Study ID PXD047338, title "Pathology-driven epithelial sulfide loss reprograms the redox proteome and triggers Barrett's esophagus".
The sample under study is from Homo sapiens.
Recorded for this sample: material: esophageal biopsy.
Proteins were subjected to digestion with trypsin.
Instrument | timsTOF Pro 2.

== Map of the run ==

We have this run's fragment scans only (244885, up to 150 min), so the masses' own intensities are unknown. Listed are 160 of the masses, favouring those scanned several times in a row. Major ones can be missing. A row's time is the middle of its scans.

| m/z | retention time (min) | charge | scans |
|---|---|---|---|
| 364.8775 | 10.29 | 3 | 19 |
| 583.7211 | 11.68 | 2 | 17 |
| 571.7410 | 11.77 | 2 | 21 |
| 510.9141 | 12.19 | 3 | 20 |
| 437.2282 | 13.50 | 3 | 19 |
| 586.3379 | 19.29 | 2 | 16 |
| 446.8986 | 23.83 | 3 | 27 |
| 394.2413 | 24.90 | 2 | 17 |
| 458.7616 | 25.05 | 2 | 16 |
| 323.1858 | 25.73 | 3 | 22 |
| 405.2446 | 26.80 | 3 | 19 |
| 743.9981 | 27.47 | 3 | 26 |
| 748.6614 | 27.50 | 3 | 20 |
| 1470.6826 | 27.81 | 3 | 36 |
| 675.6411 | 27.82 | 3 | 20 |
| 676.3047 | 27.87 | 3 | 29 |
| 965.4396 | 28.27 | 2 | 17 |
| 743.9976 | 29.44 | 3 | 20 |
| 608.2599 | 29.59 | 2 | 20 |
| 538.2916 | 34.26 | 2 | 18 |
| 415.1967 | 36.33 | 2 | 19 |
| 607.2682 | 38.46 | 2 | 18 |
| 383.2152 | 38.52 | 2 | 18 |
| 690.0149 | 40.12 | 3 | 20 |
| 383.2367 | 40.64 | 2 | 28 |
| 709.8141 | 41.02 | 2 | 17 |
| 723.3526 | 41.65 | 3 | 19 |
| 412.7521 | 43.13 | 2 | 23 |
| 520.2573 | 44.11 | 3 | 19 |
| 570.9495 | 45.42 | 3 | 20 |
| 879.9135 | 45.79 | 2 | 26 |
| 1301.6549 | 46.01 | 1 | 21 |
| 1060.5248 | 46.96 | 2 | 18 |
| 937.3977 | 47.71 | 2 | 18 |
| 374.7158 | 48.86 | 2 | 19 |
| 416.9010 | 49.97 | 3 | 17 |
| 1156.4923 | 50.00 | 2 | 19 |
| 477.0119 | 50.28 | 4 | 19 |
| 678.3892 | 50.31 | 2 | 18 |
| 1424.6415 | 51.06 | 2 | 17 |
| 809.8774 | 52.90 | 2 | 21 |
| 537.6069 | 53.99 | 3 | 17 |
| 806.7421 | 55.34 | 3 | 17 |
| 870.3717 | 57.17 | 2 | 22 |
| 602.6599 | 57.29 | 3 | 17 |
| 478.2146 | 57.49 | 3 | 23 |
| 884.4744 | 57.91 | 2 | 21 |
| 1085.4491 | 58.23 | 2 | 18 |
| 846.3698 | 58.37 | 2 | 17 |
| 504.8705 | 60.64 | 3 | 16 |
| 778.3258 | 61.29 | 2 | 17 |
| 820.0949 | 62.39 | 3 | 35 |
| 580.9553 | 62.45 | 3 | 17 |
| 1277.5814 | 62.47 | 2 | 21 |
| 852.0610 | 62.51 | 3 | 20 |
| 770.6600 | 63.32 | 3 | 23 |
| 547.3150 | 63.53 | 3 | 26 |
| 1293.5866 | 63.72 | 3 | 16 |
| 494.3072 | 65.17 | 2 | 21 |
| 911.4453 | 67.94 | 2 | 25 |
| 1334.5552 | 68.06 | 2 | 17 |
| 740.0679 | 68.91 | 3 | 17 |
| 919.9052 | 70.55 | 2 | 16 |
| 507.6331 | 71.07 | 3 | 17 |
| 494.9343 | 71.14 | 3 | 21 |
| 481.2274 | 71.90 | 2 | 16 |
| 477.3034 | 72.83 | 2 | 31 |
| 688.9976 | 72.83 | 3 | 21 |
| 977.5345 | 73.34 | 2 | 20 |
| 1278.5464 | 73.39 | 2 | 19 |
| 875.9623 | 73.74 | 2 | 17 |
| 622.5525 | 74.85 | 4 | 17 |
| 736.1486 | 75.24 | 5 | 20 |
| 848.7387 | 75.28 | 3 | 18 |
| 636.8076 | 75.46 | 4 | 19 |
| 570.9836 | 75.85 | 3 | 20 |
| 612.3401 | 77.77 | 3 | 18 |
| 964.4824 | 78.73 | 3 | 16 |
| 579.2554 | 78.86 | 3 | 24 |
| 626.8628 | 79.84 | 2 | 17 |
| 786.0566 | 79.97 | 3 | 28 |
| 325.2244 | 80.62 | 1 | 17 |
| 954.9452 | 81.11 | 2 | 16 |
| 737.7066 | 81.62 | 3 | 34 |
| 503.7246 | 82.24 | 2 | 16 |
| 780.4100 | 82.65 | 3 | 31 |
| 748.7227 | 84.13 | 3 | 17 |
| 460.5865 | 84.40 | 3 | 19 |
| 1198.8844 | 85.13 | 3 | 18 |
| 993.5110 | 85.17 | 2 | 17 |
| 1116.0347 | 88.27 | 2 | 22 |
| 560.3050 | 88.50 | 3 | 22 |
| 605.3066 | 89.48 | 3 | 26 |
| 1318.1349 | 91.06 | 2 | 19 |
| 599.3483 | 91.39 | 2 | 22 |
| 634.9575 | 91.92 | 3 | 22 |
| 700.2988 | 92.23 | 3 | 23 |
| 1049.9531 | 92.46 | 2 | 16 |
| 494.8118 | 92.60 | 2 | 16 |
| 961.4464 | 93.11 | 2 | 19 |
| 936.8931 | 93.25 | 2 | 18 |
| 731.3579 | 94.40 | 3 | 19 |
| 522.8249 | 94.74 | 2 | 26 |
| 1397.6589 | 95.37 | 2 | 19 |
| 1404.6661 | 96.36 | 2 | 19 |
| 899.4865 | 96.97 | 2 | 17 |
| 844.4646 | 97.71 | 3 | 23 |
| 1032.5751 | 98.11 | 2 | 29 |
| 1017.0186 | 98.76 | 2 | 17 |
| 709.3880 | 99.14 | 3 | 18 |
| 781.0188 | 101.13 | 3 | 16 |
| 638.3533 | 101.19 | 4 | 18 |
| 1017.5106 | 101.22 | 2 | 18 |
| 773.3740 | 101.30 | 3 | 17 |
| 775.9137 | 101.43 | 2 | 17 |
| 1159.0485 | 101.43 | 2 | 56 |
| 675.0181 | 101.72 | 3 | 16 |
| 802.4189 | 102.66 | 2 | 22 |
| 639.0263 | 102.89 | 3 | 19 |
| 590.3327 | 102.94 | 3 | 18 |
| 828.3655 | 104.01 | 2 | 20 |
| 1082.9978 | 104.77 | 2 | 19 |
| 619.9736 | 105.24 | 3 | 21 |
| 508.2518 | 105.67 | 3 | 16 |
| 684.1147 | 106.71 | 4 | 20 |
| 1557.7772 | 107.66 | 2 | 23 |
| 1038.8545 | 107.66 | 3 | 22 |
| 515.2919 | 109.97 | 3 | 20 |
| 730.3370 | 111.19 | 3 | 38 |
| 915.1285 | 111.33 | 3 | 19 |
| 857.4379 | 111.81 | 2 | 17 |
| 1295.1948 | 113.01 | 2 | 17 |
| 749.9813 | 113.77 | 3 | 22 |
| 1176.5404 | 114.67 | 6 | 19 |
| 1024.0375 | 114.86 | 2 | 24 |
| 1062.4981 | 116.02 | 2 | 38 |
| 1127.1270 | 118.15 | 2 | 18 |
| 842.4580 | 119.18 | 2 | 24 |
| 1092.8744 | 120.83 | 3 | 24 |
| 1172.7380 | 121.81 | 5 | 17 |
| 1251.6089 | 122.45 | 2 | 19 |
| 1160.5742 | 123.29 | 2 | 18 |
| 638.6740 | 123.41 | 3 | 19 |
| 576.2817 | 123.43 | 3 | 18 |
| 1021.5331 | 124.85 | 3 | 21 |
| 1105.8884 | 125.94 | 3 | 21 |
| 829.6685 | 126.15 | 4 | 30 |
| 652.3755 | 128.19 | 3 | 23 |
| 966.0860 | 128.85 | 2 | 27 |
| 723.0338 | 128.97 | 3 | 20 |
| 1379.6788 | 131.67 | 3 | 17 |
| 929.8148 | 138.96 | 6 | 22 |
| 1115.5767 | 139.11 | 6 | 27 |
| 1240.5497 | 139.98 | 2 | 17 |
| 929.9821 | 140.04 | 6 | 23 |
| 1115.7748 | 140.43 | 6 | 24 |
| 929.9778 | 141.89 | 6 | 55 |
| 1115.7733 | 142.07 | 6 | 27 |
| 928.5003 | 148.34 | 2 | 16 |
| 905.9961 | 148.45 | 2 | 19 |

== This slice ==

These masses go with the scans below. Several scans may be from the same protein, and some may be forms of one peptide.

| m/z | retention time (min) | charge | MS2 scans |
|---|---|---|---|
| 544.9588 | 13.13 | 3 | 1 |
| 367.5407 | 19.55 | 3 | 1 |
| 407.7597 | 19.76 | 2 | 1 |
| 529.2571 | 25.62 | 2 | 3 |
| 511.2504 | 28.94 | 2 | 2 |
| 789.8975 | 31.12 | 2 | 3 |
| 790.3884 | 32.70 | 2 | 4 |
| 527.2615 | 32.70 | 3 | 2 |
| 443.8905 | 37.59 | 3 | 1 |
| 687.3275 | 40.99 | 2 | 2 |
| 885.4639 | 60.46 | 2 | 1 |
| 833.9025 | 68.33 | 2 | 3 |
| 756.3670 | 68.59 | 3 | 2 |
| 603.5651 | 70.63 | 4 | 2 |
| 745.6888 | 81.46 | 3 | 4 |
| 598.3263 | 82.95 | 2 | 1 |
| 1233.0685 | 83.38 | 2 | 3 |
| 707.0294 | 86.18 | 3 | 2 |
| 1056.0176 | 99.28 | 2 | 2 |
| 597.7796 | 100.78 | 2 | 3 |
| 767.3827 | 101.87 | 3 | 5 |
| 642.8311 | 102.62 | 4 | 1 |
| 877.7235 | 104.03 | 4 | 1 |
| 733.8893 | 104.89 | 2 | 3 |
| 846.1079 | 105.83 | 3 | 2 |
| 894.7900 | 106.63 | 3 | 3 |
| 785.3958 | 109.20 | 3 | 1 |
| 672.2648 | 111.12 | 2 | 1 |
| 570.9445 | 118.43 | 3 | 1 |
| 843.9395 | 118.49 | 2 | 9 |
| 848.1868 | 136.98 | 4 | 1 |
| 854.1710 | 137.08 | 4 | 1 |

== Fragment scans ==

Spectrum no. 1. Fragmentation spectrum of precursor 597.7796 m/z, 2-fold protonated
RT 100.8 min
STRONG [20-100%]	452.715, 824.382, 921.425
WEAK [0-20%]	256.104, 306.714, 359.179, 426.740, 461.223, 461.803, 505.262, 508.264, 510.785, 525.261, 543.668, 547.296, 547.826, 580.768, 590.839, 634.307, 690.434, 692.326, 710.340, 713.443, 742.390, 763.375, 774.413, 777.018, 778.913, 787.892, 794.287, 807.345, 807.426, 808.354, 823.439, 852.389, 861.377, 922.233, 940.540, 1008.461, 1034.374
Candidate: WSPNW[Oxidation]FWR
Est. probability: 70%
Annotated peaks:
* 921.425 = y6
* 452.715 = y6-NH3++
* 824.382 = y5
* 1008.461 = y7
* 692.326 = y4-H2O
* 461.223 = y6++
* 710.340 = y4
* 256.104 = b2-H2O
* 508.264 = y3
* 807.345 = y5-NH3

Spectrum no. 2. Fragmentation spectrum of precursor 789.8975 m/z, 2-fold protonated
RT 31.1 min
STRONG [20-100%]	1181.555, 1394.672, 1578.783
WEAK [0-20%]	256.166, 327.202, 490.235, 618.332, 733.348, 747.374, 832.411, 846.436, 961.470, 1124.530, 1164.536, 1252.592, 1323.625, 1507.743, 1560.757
Candidate: ALAAAGYDVEKNNSR
Est. probability: 99%
Annotated peaks:
* 1578.783 = precursor
* 1181.555 = y10
* 1394.672 = y13
* 1252.592 = y11
* 1323.625 = y12
* 961.470 = b10
* 1124.530 = y9
* 846.436 = y7
* 618.332 = b7
* 747.374 = y6
* 256.166 = b3
* 1507.743 = y14
* 490.235 = y4
* 327.202 = b4
* 733.348 = b8
* 832.411 = b9
* 1164.536 = y10-NH3

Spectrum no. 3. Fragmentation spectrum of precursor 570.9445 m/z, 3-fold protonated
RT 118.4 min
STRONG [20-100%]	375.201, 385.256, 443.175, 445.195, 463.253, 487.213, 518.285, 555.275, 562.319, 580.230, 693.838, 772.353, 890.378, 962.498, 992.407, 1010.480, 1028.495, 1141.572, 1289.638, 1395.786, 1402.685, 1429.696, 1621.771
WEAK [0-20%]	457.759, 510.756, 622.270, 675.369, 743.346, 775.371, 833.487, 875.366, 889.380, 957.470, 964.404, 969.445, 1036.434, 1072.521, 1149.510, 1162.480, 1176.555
Candidate: TYNFLPEFLVSTQK with an aluminium ion in place of three protons (+23.958 Da); the site is not settled
Est. probability: 40%
Annotated peaks:
* 463.253 = y4
* 562.319 = y5
* 1429.696 = y12-NH3
* 375.201 = int. NFL
* 1036.434 = b8
* 889.380 = b7
* 957.470 = y8-H2O
* 1149.510 = b9
* 1072.521 = y9

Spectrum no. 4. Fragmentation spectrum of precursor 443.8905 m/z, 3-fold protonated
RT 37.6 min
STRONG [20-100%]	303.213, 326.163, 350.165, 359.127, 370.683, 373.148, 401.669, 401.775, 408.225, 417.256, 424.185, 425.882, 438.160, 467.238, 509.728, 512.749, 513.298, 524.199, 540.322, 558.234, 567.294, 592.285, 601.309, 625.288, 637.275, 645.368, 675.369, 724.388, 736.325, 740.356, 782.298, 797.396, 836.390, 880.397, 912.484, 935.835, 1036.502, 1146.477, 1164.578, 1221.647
Candidate: no peptide assigned

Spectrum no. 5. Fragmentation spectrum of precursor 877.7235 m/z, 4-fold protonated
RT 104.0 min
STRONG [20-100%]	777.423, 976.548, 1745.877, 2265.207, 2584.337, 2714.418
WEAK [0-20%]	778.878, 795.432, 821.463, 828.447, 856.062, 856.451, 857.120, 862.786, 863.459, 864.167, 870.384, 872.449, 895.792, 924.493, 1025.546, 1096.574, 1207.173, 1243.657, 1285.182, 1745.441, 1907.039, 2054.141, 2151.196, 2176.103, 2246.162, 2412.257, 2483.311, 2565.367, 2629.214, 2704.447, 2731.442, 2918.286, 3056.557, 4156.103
Candidate: LKDEVLKETVSQRPGATVPTDFATFPSSAFLR
Est. probability: 60%
Annotated peaks:
* 777.423 = y7
* 2265.207 = b21
* 2584.337 = b24
* 2714.418 = b25-NH3
* 976.548 = b18++
* 2412.257 = b22
* 2483.311 = b23
* 924.493 = y8
* 1025.546 = y9
* 2731.442 = b25
* 3056.557 = b29-NH3
* 1243.657 = y11
* 828.447 = b23+++
* 1096.574 = y10
* 778.878 = y14++

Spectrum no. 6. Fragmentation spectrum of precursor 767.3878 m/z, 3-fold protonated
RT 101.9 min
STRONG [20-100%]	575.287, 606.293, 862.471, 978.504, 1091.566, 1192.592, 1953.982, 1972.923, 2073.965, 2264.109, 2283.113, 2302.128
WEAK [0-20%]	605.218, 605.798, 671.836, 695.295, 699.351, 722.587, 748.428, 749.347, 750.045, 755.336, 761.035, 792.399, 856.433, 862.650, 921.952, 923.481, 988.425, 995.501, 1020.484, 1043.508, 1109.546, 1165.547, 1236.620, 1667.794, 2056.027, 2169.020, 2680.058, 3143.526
Candidate: IITHPNFN[Deamidated]GNTLDNDIM[Oxidation]LIK
Est. probability: 75%
Runners-up: IITHPN[Deamidated]FNGNTLDNDIM[Oxidation]LIK, 10%
Too few site-determining ions to place the modification firmly.
Annotated peaks for the first candidate:
* 1192.592 = b11-H2O
* 862.471 = y7
* 1972.923 = y17
* 2073.965 = y18
* 995.501 = b9
* 1109.546 = b10
* 605.798 = b11++
* 1667.794 = b15
* 748.428 = y6

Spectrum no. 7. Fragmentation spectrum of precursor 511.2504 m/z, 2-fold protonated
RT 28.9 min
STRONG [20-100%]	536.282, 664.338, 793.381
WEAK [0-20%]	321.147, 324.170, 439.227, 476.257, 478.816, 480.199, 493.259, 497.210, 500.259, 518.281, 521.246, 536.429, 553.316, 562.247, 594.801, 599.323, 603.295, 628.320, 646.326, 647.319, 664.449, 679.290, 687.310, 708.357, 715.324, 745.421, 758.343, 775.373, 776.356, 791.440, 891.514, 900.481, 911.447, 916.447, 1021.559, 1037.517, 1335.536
Candidate: DLEQPTYR
Est. probability: 99%
Annotated peaks:
* 536.282 = y4
* 664.338 = y5
* 793.381 = y6
* 647.319 = y5-NH3
* 776.356 = y6-NH3
* 775.373 = y6-H2O
* 518.281 = y4-H2O
* 646.326 = y5-H2O
* 439.227 = y3

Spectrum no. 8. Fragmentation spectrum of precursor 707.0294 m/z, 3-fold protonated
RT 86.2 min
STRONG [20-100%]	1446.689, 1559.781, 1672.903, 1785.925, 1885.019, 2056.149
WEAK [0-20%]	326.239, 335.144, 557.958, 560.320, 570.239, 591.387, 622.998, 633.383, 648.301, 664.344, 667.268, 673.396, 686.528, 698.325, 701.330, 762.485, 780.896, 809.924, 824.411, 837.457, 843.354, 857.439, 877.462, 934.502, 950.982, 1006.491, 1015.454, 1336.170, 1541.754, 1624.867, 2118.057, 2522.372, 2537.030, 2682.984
Candidate: SM[Oxidation]VILLPDDIEDESTGLKK
Est. probability: 85%
Annotated peaks:
* 1446.689 = y13
* 1885.019 = y17
* 1559.781 = y14
* 1785.925 = y16
* 560.320 = b5
* 1541.754 = y14-H2O
* 673.396 = b6
* 1006.491 = y9
* 570.239 = int. PDDIE
* 877.462 = y8
* 934.502 = y17-NH3++
* 633.383 = y6

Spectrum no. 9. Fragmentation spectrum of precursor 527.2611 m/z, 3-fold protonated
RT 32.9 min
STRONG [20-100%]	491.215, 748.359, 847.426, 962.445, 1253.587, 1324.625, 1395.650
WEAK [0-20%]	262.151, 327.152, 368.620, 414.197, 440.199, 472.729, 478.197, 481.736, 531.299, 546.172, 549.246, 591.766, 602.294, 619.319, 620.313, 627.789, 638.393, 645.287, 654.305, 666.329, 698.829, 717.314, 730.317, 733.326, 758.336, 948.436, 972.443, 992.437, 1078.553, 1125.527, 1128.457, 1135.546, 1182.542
Against scan 2, the neutral mass is about 0.98 Da heavier. Moved by the same mass: that scan's y4 to 491.215, y6 to 748.359, y7 to 847.426, y9 to 1125.527, y10 to 1182.542.
Candidate: ALAAAGYDVEKNN[Deamidated]SR
Est. probability: 55%
Runners-up: ALAAAGYDVEKN[Deamidated]NSR, 45%
Too few site-determining ions to place the modification firmly.
Annotated peaks for the first candidate:
* 1395.650 = y13
* 1253.587 = y11
* 962.445 = y8
* 1324.625 = y12
* 748.359 = y6
* 847.426 = y7
* 491.215 = y4
* 1182.542 = y10
* 591.766 = y10++
* 262.151 = y2
* 1125.527 = y9
* 654.305 = y12-NH3++
* 602.294 = b12++
* 619.319 = y5
* 481.736 = y8++
* 472.729 = y8-H2O++

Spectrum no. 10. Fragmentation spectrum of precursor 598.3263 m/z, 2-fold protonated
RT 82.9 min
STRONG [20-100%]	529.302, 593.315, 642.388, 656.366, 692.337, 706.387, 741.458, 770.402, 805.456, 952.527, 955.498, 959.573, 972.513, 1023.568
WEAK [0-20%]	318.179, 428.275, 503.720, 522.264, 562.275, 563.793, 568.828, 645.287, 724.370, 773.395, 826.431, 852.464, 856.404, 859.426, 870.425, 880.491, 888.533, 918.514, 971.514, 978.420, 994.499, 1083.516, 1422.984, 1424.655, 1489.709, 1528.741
Candidate: TAAFVLAM[Oxidation]LSR
Est. probability: 99%
Annotated peaks:
* 706.387 = y6
* 952.527 = y8
* 805.456 = y7
* 642.388 = y6-CH4SO
* 656.366 = b7-H2O
* 741.458 = y7-CH4SO
* 1023.568 = y9
* 593.315 = y5
* 522.264 = y4
* 888.533 = y8-CH4SO
* 318.179 = int. AFV

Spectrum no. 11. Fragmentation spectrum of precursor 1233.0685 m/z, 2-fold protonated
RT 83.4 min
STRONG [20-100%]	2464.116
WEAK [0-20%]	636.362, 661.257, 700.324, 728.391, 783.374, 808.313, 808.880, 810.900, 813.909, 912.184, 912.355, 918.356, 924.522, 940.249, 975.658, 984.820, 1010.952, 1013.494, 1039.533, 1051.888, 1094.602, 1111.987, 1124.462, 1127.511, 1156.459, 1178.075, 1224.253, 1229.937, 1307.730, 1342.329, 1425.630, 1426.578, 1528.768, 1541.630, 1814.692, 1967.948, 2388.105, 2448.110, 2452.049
Candidate: IEGSDKVPVDPATYGQFYGGDSY
Est. probability: 60%
Annotated peaks:
* 808.313 = y7
* 1156.459 = y10
* 661.257 = y6
* 1111.987 = y21++
* 1967.948 = b18
* 918.356 = y8-H2O

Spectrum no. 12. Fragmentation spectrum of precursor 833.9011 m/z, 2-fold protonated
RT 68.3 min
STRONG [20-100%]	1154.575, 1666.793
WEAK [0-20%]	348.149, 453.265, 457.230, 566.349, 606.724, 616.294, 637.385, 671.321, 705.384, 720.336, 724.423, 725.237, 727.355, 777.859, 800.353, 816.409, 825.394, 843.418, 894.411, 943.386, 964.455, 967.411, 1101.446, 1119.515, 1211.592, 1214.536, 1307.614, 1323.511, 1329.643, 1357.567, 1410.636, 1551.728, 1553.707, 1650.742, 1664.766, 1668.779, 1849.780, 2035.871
Candidate: IPELLASGM[Dioxidation]VDNM[Oxidation]TK
Est. probability: 35%
Annotated peaks:
* 1666.793 = precursor
* 1101.446 = y10
* 1553.707 = y14
* 825.394 = precursor-NH3++
* 1214.536 = y11
* 720.336 = y13-NH3++
* 566.349 = b5
* 943.386 = y8
* 453.265 = b4
* 637.385 = b6
* 724.423 = b7

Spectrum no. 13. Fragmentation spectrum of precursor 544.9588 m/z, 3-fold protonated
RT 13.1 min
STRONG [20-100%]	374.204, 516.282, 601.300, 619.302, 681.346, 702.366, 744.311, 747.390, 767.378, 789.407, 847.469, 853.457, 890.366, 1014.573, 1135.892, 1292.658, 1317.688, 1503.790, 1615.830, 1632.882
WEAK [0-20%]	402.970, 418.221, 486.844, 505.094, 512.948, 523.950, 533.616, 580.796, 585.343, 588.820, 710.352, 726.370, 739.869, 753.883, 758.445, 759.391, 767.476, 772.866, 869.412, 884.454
Candidate: KTINQW[Oxidation]VKGQTEGK
Est. probability: 40%
Annotated peaks:
* 747.390 = y7
* 619.302 = y6
* 1014.573 = b8
* 601.300 = y6-H2O
* 374.204 = y7++
* 702.366 = y12++
* 585.343 = b5

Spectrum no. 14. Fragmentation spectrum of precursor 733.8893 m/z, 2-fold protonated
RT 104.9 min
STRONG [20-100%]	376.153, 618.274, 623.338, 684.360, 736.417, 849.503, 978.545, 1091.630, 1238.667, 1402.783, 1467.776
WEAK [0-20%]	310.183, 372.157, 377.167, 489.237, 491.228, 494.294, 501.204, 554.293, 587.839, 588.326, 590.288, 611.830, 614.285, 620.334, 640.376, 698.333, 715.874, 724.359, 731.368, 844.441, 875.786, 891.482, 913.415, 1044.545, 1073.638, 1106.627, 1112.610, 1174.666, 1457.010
Candidate: VEM[Oxidation]LEIIEAIYK
Est. probability: 99%
Annotated peaks:
* 849.503 = y7
* 978.545 = y8
* 736.417 = y6
* 1238.667 = y10
* 1091.630 = y9
* 623.338 = y5
* 684.360 = y11++
* 618.274 = b5
* 376.153 = b3
* 489.237 = b4
* 494.294 = y4
* 731.368 = b6
* 844.441 = b7
* 1073.638 = y9-H2O
* 1174.666 = y10-CH4SO

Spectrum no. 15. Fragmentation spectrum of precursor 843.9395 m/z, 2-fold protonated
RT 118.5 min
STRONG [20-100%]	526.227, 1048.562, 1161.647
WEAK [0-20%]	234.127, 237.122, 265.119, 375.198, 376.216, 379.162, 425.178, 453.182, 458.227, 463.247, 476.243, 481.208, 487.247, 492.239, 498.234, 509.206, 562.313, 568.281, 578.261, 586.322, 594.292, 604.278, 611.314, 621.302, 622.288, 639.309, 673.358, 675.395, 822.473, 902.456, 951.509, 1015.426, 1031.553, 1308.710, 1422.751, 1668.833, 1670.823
Candidate: TYNFLPEFLVSTQK
Est. probability: 99%
Annotated peaks:
* 1048.562 = y9
* 526.227 = b4
* 1161.647 = y10
* 639.309 = b5
* 622.288 = b5-NH3
* 379.162 = b3
* 611.314 = a5
* 1308.710 = y11
* 463.247 = y4
* 1422.751 = y12
* 498.234 = a4
* 621.302 = b5-H2O
* 375.198 = int. NFL
* 822.473 = y7
* 951.509 = y8
* 562.313 = y5
* 509.206 = b4-NH3
* 675.395 = y6
* 586.322 = int. PEFLV
* 237.122 = a2
* 265.119 = b2
* 376.216 = y3
* 425.178 = int. YNF

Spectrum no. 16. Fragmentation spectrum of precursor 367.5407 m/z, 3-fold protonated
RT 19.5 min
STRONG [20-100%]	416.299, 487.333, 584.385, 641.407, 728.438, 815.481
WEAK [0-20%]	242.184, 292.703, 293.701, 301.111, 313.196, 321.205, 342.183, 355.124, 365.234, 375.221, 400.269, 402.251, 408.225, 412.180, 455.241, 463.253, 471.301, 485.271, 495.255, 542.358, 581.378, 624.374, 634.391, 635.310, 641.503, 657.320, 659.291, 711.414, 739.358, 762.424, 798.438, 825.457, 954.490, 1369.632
Candidate: LGDSSGPALKR
Est. probability: 99%
Annotated peaks:
* 728.438 = y7
* 641.407 = y6
* 584.385 = y5
* 487.333 = y4
* 815.481 = y8
* 416.299 = y3
* 321.205 = y6++
* 292.703 = y5++
* 624.374 = y6-NH3
* 798.438 = y8-NH3
* 242.184 = int. LK
* 711.414 = y7-NH3
* 455.241 = b10-NH3++

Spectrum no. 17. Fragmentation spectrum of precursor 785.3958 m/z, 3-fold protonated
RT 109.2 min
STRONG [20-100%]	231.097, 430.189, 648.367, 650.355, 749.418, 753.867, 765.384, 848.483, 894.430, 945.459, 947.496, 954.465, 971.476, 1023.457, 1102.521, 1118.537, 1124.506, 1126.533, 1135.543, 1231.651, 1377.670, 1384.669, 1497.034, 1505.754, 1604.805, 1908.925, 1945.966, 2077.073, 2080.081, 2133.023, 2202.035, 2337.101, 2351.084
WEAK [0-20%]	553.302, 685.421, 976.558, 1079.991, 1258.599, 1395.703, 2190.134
Candidate: YLEEERPFAIEQVTGM[Oxidation]LLAK via the M+1 peak
Est. probability: 65%
Runners-up: YLEEERPFAIEQ[Deamidated]VTGM[Oxidation]LLAK, 15%
The 1 Da shift has two readings: isotope or deamidation.
Annotated peaks for the first candidate:
* 1505.754 = b12
* 749.418 = y7
* 1377.670 = b11
* 2077.073 = y18
* 848.483 = y8
* 648.367 = y6
* 1118.537 = b9-NH3
* 1604.805 = b13
* 1135.543 = b9
* 976.558 = y9
* 2190.134 = y19
* 553.302 = y10++
* 685.421 = y7-CH4SO

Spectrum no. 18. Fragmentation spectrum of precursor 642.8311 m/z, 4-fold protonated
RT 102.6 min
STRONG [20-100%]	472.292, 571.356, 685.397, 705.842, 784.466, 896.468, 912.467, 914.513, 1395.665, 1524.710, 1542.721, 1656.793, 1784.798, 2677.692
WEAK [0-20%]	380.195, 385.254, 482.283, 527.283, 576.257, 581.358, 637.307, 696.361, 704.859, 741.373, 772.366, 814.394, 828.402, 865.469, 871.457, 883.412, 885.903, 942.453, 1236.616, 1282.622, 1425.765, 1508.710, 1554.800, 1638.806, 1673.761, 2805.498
Candidate: LHEW[Dioxidation]TKPENLDFIEVNVSLPR
Est. probability: 85%
Annotated peaks:
* 685.397 = y6
* 1395.665 = b11
* 472.292 = y4
* 1542.721 = b12
* 571.356 = y5
* 1524.710 = b12-H2O
* 896.468 = y8-NH3
* 784.466 = y7
* 828.402 = b13++
* 871.457 = y15++
* 385.254 = y3
* 942.453 = b15++
* 380.195 = b3

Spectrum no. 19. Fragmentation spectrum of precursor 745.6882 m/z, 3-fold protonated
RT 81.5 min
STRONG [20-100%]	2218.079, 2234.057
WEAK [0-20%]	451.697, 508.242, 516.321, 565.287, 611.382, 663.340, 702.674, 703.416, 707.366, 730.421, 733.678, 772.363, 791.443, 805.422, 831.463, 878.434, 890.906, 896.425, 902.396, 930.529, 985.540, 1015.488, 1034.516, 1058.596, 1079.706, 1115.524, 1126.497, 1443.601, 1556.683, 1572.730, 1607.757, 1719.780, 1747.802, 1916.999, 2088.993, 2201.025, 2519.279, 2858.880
Candidate: LGEHNIDVLEGNEQFINAAK + an aluminium ion in place of three protons (+23.958 Da) (site open)
Est. probability: 40%
Annotated peaks:
* 1126.497 = b10-H2O
* 2088.993 = b19
* 1015.488 = b9
* 791.443 = y7
* 508.242 = b9++
* 902.396 = b8
* 1719.780 = b15
* 516.321 = y5
* 451.697 = b8++
* 1034.516 = y9

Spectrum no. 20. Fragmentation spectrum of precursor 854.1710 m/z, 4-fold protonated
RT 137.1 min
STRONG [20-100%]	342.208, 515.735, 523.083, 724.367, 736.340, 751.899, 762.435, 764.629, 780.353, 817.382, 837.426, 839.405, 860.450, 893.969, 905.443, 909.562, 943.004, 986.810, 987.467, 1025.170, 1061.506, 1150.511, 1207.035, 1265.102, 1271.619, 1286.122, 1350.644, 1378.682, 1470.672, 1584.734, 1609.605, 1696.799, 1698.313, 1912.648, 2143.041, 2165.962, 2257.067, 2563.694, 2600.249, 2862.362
Candidate: VLELPYQGEELSM[Oxidation]VILLPDDIEDESTGLKK with an aluminium ion in place of three protons (+23.958 Da); the site is not settled
Est. probability: 40%
Annotated peaks:
* 1470.672 = y13
* 1696.799 = y15
* 342.208 = b3
* 860.450 = y8-NH3
* 2862.362 = y25
* 2143.041 = y19
* 905.443 = y16++
* 515.735 = y9++
* 762.435 = y7
* 1286.122 = y23++

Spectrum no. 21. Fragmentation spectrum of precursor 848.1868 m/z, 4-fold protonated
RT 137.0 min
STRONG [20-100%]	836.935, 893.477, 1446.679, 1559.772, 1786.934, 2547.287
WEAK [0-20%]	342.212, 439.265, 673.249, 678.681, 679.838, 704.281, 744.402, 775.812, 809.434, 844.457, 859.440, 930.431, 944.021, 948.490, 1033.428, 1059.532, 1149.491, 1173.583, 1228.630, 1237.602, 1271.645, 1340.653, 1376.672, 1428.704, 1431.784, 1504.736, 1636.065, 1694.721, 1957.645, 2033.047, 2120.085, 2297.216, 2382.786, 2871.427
Candidate: VLELPYQGEELSM[Oxidation]VILLPDDIEDESTGLKK
Est. probability: 60%
Annotated peaks:
* 1446.679 = y13
* 1559.772 = y14
* 893.477 = y16++
* 2547.287 = y23
* 836.935 = y15++
* 2871.427 = y26-CH4SO
* 859.440 = y8-H2O
* 1340.653 = b12-H2O
* 2297.216 = y21-CH4SO
* 1271.645 = b11

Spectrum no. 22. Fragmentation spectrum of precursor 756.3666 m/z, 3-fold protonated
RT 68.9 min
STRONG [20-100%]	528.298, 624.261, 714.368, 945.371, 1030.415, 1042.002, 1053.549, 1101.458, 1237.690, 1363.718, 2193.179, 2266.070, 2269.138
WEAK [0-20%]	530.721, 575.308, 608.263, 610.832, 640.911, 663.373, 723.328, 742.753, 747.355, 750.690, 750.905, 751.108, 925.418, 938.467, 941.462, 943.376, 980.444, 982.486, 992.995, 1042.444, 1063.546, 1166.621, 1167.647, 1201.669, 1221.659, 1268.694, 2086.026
Candidate: GQTEGKIPELLASGM[Dioxidation]VDNM[Oxidation]TK
Est. probability: 40%
Annotated peaks:
* 1030.415 = y9
* 1237.690 = b12
* 1101.458 = y10
* 1053.549 = b10
* 1363.718 = b14-H2O
* 624.261 = y5
* 714.368 = b7
* 1166.621 = b11
* 723.328 = y6
* 575.308 = b11-NH3++
* 943.376 = y8
* 982.486 = y18-NH3++
* 610.832 = b12-NH3++
* 750.690 = precursor-NH3+++

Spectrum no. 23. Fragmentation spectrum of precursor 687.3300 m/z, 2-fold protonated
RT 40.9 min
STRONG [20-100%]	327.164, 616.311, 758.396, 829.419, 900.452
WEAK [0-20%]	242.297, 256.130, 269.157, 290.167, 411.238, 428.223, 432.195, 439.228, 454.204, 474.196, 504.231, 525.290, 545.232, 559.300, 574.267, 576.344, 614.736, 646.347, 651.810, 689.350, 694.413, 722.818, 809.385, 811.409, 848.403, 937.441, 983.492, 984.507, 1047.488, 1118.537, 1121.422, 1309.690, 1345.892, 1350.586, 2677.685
Candidate: [Acetyl]-AAAAM[Oxidation]AAAAGGGAGAAR
Est. probability: 90%
Annotated peaks:
* 758.396 = y10
* 616.311 = y8
* 900.452 = y12
* 829.419 = y11
* 327.164 = b4
* 474.196 = b5
* 545.232 = b6
* 1047.488 = y13
* 256.130 = b3
* 1118.537 = y14
* 428.223 = y5-NH3
* 559.300 = y7
* 983.492 = y13-CH4SO

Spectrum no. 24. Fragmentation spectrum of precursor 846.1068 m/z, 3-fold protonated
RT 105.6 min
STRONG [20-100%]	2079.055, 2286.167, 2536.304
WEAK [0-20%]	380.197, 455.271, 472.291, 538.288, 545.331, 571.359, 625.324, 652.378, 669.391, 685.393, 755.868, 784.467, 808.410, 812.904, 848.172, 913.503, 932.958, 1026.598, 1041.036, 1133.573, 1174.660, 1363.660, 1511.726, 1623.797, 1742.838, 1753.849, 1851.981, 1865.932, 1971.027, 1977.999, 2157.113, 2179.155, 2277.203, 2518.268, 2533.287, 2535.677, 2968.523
Relative to scan 18, this peptide measures about 32.00 Da lighter. The peaks in common include that scan's b3, y4, y5, y6 and y7. Shifted by that mass: that scan's b11 to 1363.660.
Candidate: LHEWTKPENLDFIEVNVSLPR
Est. probability: 99%
Annotated peaks:
* 2536.304 = precursor
* 2286.167 = y19
* 913.503 = y8
* 1363.660 = b11
* 1851.981 = y16-H2O
* 1623.797 = b13
* 784.467 = y7
* 2157.113 = y18
* 755.868 = b12++
* 1026.598 = y9
* 685.393 = y6
* 380.197 = b3
* 1971.027 = y17
* 472.291 = y4
* 808.410 = y20+++
* 571.359 = y5

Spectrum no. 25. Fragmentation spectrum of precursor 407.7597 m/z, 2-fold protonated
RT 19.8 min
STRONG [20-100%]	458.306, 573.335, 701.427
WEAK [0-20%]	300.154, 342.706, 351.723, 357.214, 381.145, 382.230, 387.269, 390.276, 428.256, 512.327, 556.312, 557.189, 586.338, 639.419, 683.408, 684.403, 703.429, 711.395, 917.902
Candidate: LKDALVR
Est. probability: 99%
Annotated peaks:
* 573.335 = y5
* 701.427 = y6
* 458.306 = y4
* 342.706 = y6-NH3++
* 387.269 = y3
* 357.214 = b3
* 556.312 = y5-NH3
* 683.408 = y6-H2O
* 428.256 = b4
* 300.154 = int. DAL
* 684.403 = y6-NH3

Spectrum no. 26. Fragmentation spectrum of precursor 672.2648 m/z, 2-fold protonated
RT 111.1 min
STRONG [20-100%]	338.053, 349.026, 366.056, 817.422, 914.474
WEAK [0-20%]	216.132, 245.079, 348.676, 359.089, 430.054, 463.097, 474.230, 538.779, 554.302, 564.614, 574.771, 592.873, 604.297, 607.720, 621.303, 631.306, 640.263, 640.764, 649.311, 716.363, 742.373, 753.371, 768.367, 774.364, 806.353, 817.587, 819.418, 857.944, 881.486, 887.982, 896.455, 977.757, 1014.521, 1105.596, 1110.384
Candidate: GDEEEYWNSSK
Est. probability: 60%
Annotated peaks:
* 621.303 = y5
* 216.132 = y2-H2O
* 1110.384 = b9

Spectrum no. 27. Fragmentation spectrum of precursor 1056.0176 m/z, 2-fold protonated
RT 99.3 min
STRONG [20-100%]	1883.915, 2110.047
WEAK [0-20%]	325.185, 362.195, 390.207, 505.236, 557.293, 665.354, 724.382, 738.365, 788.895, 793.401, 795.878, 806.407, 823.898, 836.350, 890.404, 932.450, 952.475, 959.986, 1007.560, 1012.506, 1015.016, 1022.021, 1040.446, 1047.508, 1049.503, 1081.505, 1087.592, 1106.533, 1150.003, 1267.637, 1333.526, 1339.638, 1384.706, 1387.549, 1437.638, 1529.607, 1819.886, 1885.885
Candidate: NLPIM[Oxidation]STASVEIDDALYSR
Est. probability: 90%
Annotated peaks:
* 1883.915 = y17
* 1047.508 = precursor-NH3++
* 1012.506 = b10-H2O
* 952.475 = y8
* 1081.505 = y9
* 1267.637 = y11
* 325.185 = b3

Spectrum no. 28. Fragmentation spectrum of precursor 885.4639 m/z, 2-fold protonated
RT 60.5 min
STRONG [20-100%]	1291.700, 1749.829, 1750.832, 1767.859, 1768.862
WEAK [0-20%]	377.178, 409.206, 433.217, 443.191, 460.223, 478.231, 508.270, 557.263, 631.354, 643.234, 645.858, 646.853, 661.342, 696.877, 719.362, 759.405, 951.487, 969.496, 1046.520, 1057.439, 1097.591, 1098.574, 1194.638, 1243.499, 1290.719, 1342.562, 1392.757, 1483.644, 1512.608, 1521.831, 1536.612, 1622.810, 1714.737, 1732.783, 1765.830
Candidate: no confident match

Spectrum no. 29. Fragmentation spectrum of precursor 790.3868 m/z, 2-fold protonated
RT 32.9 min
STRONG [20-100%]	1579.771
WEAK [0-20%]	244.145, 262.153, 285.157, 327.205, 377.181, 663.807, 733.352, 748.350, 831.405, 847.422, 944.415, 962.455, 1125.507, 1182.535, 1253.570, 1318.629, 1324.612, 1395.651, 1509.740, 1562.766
Relative to scan 2, this peptide measures about 0.98 Da heavier. Shared peaks include scan 2's b4 and b8. Shifted by that mass: scan 2's y6 to 748.350, y7 to 847.422, y9 to 1125.507, y10 to 1182.535, y11 to 1253.570.
Candidate: ALAAAGYDVEKNN[Deamidated]SR
Est. probability: 95%
Annotated peaks:
* 1579.771 = precursor
* 1395.651 = y13
* 1182.535 = y10
* 1253.570 = y11
* 1324.612 = y12
* 1318.629 = b13
* 748.350 = y6
* 262.153 = y2
* 962.455 = y8
* 847.422 = y7
* 327.205 = b4
* 1125.507 = y9
* 244.145 = y2-H2O
* 377.181 = y3
* 733.352 = b8

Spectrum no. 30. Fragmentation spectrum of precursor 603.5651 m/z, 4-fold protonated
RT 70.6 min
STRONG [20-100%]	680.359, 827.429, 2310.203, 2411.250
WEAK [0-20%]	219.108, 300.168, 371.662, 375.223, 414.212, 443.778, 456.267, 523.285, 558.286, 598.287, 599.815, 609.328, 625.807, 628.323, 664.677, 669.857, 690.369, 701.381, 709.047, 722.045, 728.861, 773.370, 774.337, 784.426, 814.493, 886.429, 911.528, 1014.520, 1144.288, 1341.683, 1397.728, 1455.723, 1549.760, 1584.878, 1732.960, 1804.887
Candidate: TQEREQIMVLNNKFASFIDK
Est. probability: 90%
Annotated peaks:
* 2411.250 = precursor
* 680.359 = y6
* 827.429 = y7
* 2310.203 = y19
* 609.328 = y5
* 728.861 = b12++
* 414.212 = y7++
* 375.223 = y3
* 558.286 = b9++

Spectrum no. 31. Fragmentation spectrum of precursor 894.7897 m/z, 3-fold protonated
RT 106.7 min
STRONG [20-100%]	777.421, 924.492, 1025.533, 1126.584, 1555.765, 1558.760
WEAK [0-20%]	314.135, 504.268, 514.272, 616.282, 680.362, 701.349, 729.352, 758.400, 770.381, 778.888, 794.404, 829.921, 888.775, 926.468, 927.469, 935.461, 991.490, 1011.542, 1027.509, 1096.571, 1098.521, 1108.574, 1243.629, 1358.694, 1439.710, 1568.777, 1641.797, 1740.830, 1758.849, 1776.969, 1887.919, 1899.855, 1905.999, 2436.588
Candidate: ETVSQRPGATVPTDFATFPSSAFLR
Est. probability: 90%
Annotated peaks:
* 777.421 = y7
* 1126.584 = b11
* 924.492 = y8
* 1025.533 = y9
* 1096.571 = y10
* 1740.830 = b17-H2O
* 701.349 = b6
* 1439.710 = b14
* 1887.919 = b18-H2O
* 778.888 = y14++
* 770.381 = y14-NH3++
* 991.490 = y19++
* 888.775 = precursor-H2O+++
* 680.362 = y6
* 1758.849 = b17
* 1358.694 = y12
* 1108.574 = b11-H2O
* 504.268 = y9-H2O++
* 314.135 = int. PTD
* 926.468 = b9
* 1243.629 = y11
* 514.272 = b10++
* 1027.509 = b10
* 1568.777 = b15-H2O

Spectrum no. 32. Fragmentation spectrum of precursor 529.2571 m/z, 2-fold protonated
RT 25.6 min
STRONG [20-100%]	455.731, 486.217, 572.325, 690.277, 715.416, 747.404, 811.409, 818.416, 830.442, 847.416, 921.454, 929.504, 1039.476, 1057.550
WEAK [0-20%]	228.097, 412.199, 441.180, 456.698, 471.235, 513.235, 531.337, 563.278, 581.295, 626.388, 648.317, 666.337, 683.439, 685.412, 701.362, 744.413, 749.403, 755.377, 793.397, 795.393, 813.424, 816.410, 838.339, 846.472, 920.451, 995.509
Candidate: M[Oxidation]VGTVIMM[Dioxidation]K
Est. probability: 15%
Runners-up: M[Oxidation]VGTVIM[Dioxidation]MK, 15%
Too few site-determining ions to place the modification firmly.
Annotated peaks for the first candidate:
* 811.409 = y7
* 441.180 = y3
* 793.397 = y7-H2O

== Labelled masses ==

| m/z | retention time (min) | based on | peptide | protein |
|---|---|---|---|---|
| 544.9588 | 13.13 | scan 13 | KTINQW[Oxidation]VKGQTEGK (only a guess) | SERPINB1, if the peptide is right |
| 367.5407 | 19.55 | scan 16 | LGDSSGPALKR | SEPTIN9 |
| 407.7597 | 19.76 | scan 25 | LKDALVR | DCTN1 |
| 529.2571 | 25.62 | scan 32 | M[Oxidation]VGTVIMM[Dioxidation]K (only a guess) | VSNL1, if the peptide is right |
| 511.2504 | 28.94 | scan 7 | DLEQPTYR | TJP1 |
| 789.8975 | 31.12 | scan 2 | ALAAAGYDVEKNNSR | H1-2 (or a close relative) |
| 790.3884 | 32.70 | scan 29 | ALAAAGYDVEKNN[Deamidated]SR | H1-2 (or a close relative) |
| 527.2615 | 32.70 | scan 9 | ALAAAGYDVEKNN[Deamidated]SR (site uncertain) | H1-2 (or a close relative) |
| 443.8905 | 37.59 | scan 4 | not assigned | - |
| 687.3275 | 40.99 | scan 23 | [Acetyl]-AAAAM[Oxidation]AAAAGGGAGAAR | ADPRS |
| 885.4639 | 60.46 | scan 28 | not assigned | - |
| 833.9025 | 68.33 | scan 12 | IPELLASGM[Dioxidation]VDNM[Oxidation]TK (only a guess) | SERPINB1, if the peptide is right |
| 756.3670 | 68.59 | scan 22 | GQTEGKIPELLASGM[Dioxidation]VDNM[Oxidation]TK (only a guess) | SERPINB1, if the peptide is right |
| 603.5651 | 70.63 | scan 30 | TQEREQIMVLNNKFASFIDK | KRT77 (or a close relative), a contaminant |
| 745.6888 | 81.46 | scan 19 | LGEHNIDVLEGNEQFINAAK and an aluminium ion in place of three protons (+23.958 Da), position not fixed by the fragments (only a guess) | Trypsin (P00761) of Sus scrofa, a contaminant, if the peptide is right |
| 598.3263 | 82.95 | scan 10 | TAAFVLAM[Oxidation]LSR | DDX19A (or a close relative) |
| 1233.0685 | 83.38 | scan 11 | IEGSDKVPVDPATYGQFYGGDSY (uncertain) | GSN of Bos taurus, a contaminant, if the peptide is right |
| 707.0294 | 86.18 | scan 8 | SM[Oxidation]VILLPDDIEDESTGLKK | SERPINB1 |
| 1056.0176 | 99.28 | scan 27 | NLPIM[Oxidation]STASVEIDDALYSR | UBA6 |
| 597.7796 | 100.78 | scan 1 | WSPNW[Oxidation]FWR (uncertain) | MUC21, if the peptide is right |
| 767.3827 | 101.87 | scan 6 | IITHPNFN[Deamidated]GNTLDNDIM[Oxidation]LIK (site uncertain) | Trypsin (P00761) of Sus scrofa, a contaminant |
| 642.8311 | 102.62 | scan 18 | LHEW[Dioxidation]TKPENLDFIEVNVSLPR | SERPINB1 |
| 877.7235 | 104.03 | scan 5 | LKDEVLKETVSQRPGATVPTDFATFPSSAFLR (uncertain) | DCTN1, if the peptide is right |
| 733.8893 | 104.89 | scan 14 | VEM[Oxidation]LEIIEAIYK | VSNL1 |
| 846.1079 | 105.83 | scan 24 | LHEWTKPENLDFIEVNVSLPR | SERPINB1 |
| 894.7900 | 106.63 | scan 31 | ETVSQRPGATVPTDFATFPSSAFLR | DCTN1 |
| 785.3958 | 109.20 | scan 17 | YLEEERPFAIEQVTGM[Oxidation]LLAK via the M+1 peak (uncertain) | HSPA4L, if the peptide is right |
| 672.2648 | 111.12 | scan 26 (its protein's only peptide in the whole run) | GDEEEYWNSSK (uncertain) | VIPAS39, if the peptide is right (rests on one peptide) |
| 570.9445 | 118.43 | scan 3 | TYNFLPEFLVSTQK plus an aluminium ion in place of three protons (+23.958 Da), site not determined (only a guess) | SERPINB1, if the peptide is right |
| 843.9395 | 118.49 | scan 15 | TYNFLPEFLVSTQK | SERPINB1 |
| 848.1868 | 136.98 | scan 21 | VLELPYQGEELSM[Oxidation]VILLPDDIEDESTGLKK (uncertain) | SERPINB1, if the peptide is right |
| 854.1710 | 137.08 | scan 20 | VLELPYQGEELSM[Oxidation]VILLPDDIEDESTGLKK with an aluminium ion in place of three protons (+23.958 Da); the site is not settled (only a guess) | SERPINB1, if the peptide is right |

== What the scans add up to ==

- Scans 8, 15, 18 and 24: 3 peptides of Leukocyte elastase inhibitor (SERPINB1, P30740). These scans cover residues 97-110, 227-245 and 255-275 of its 379 residues. Scans 3, 12, 13, 20, 21 and 22 may belong here too.
- Scans 25 and 31: 2 peptides of Dynactin subunit 1 (DCTN1, Q14203). These scans cover residues 370-376 and 1209-1233 of its 1278 residues. Scan 5 may belong here too.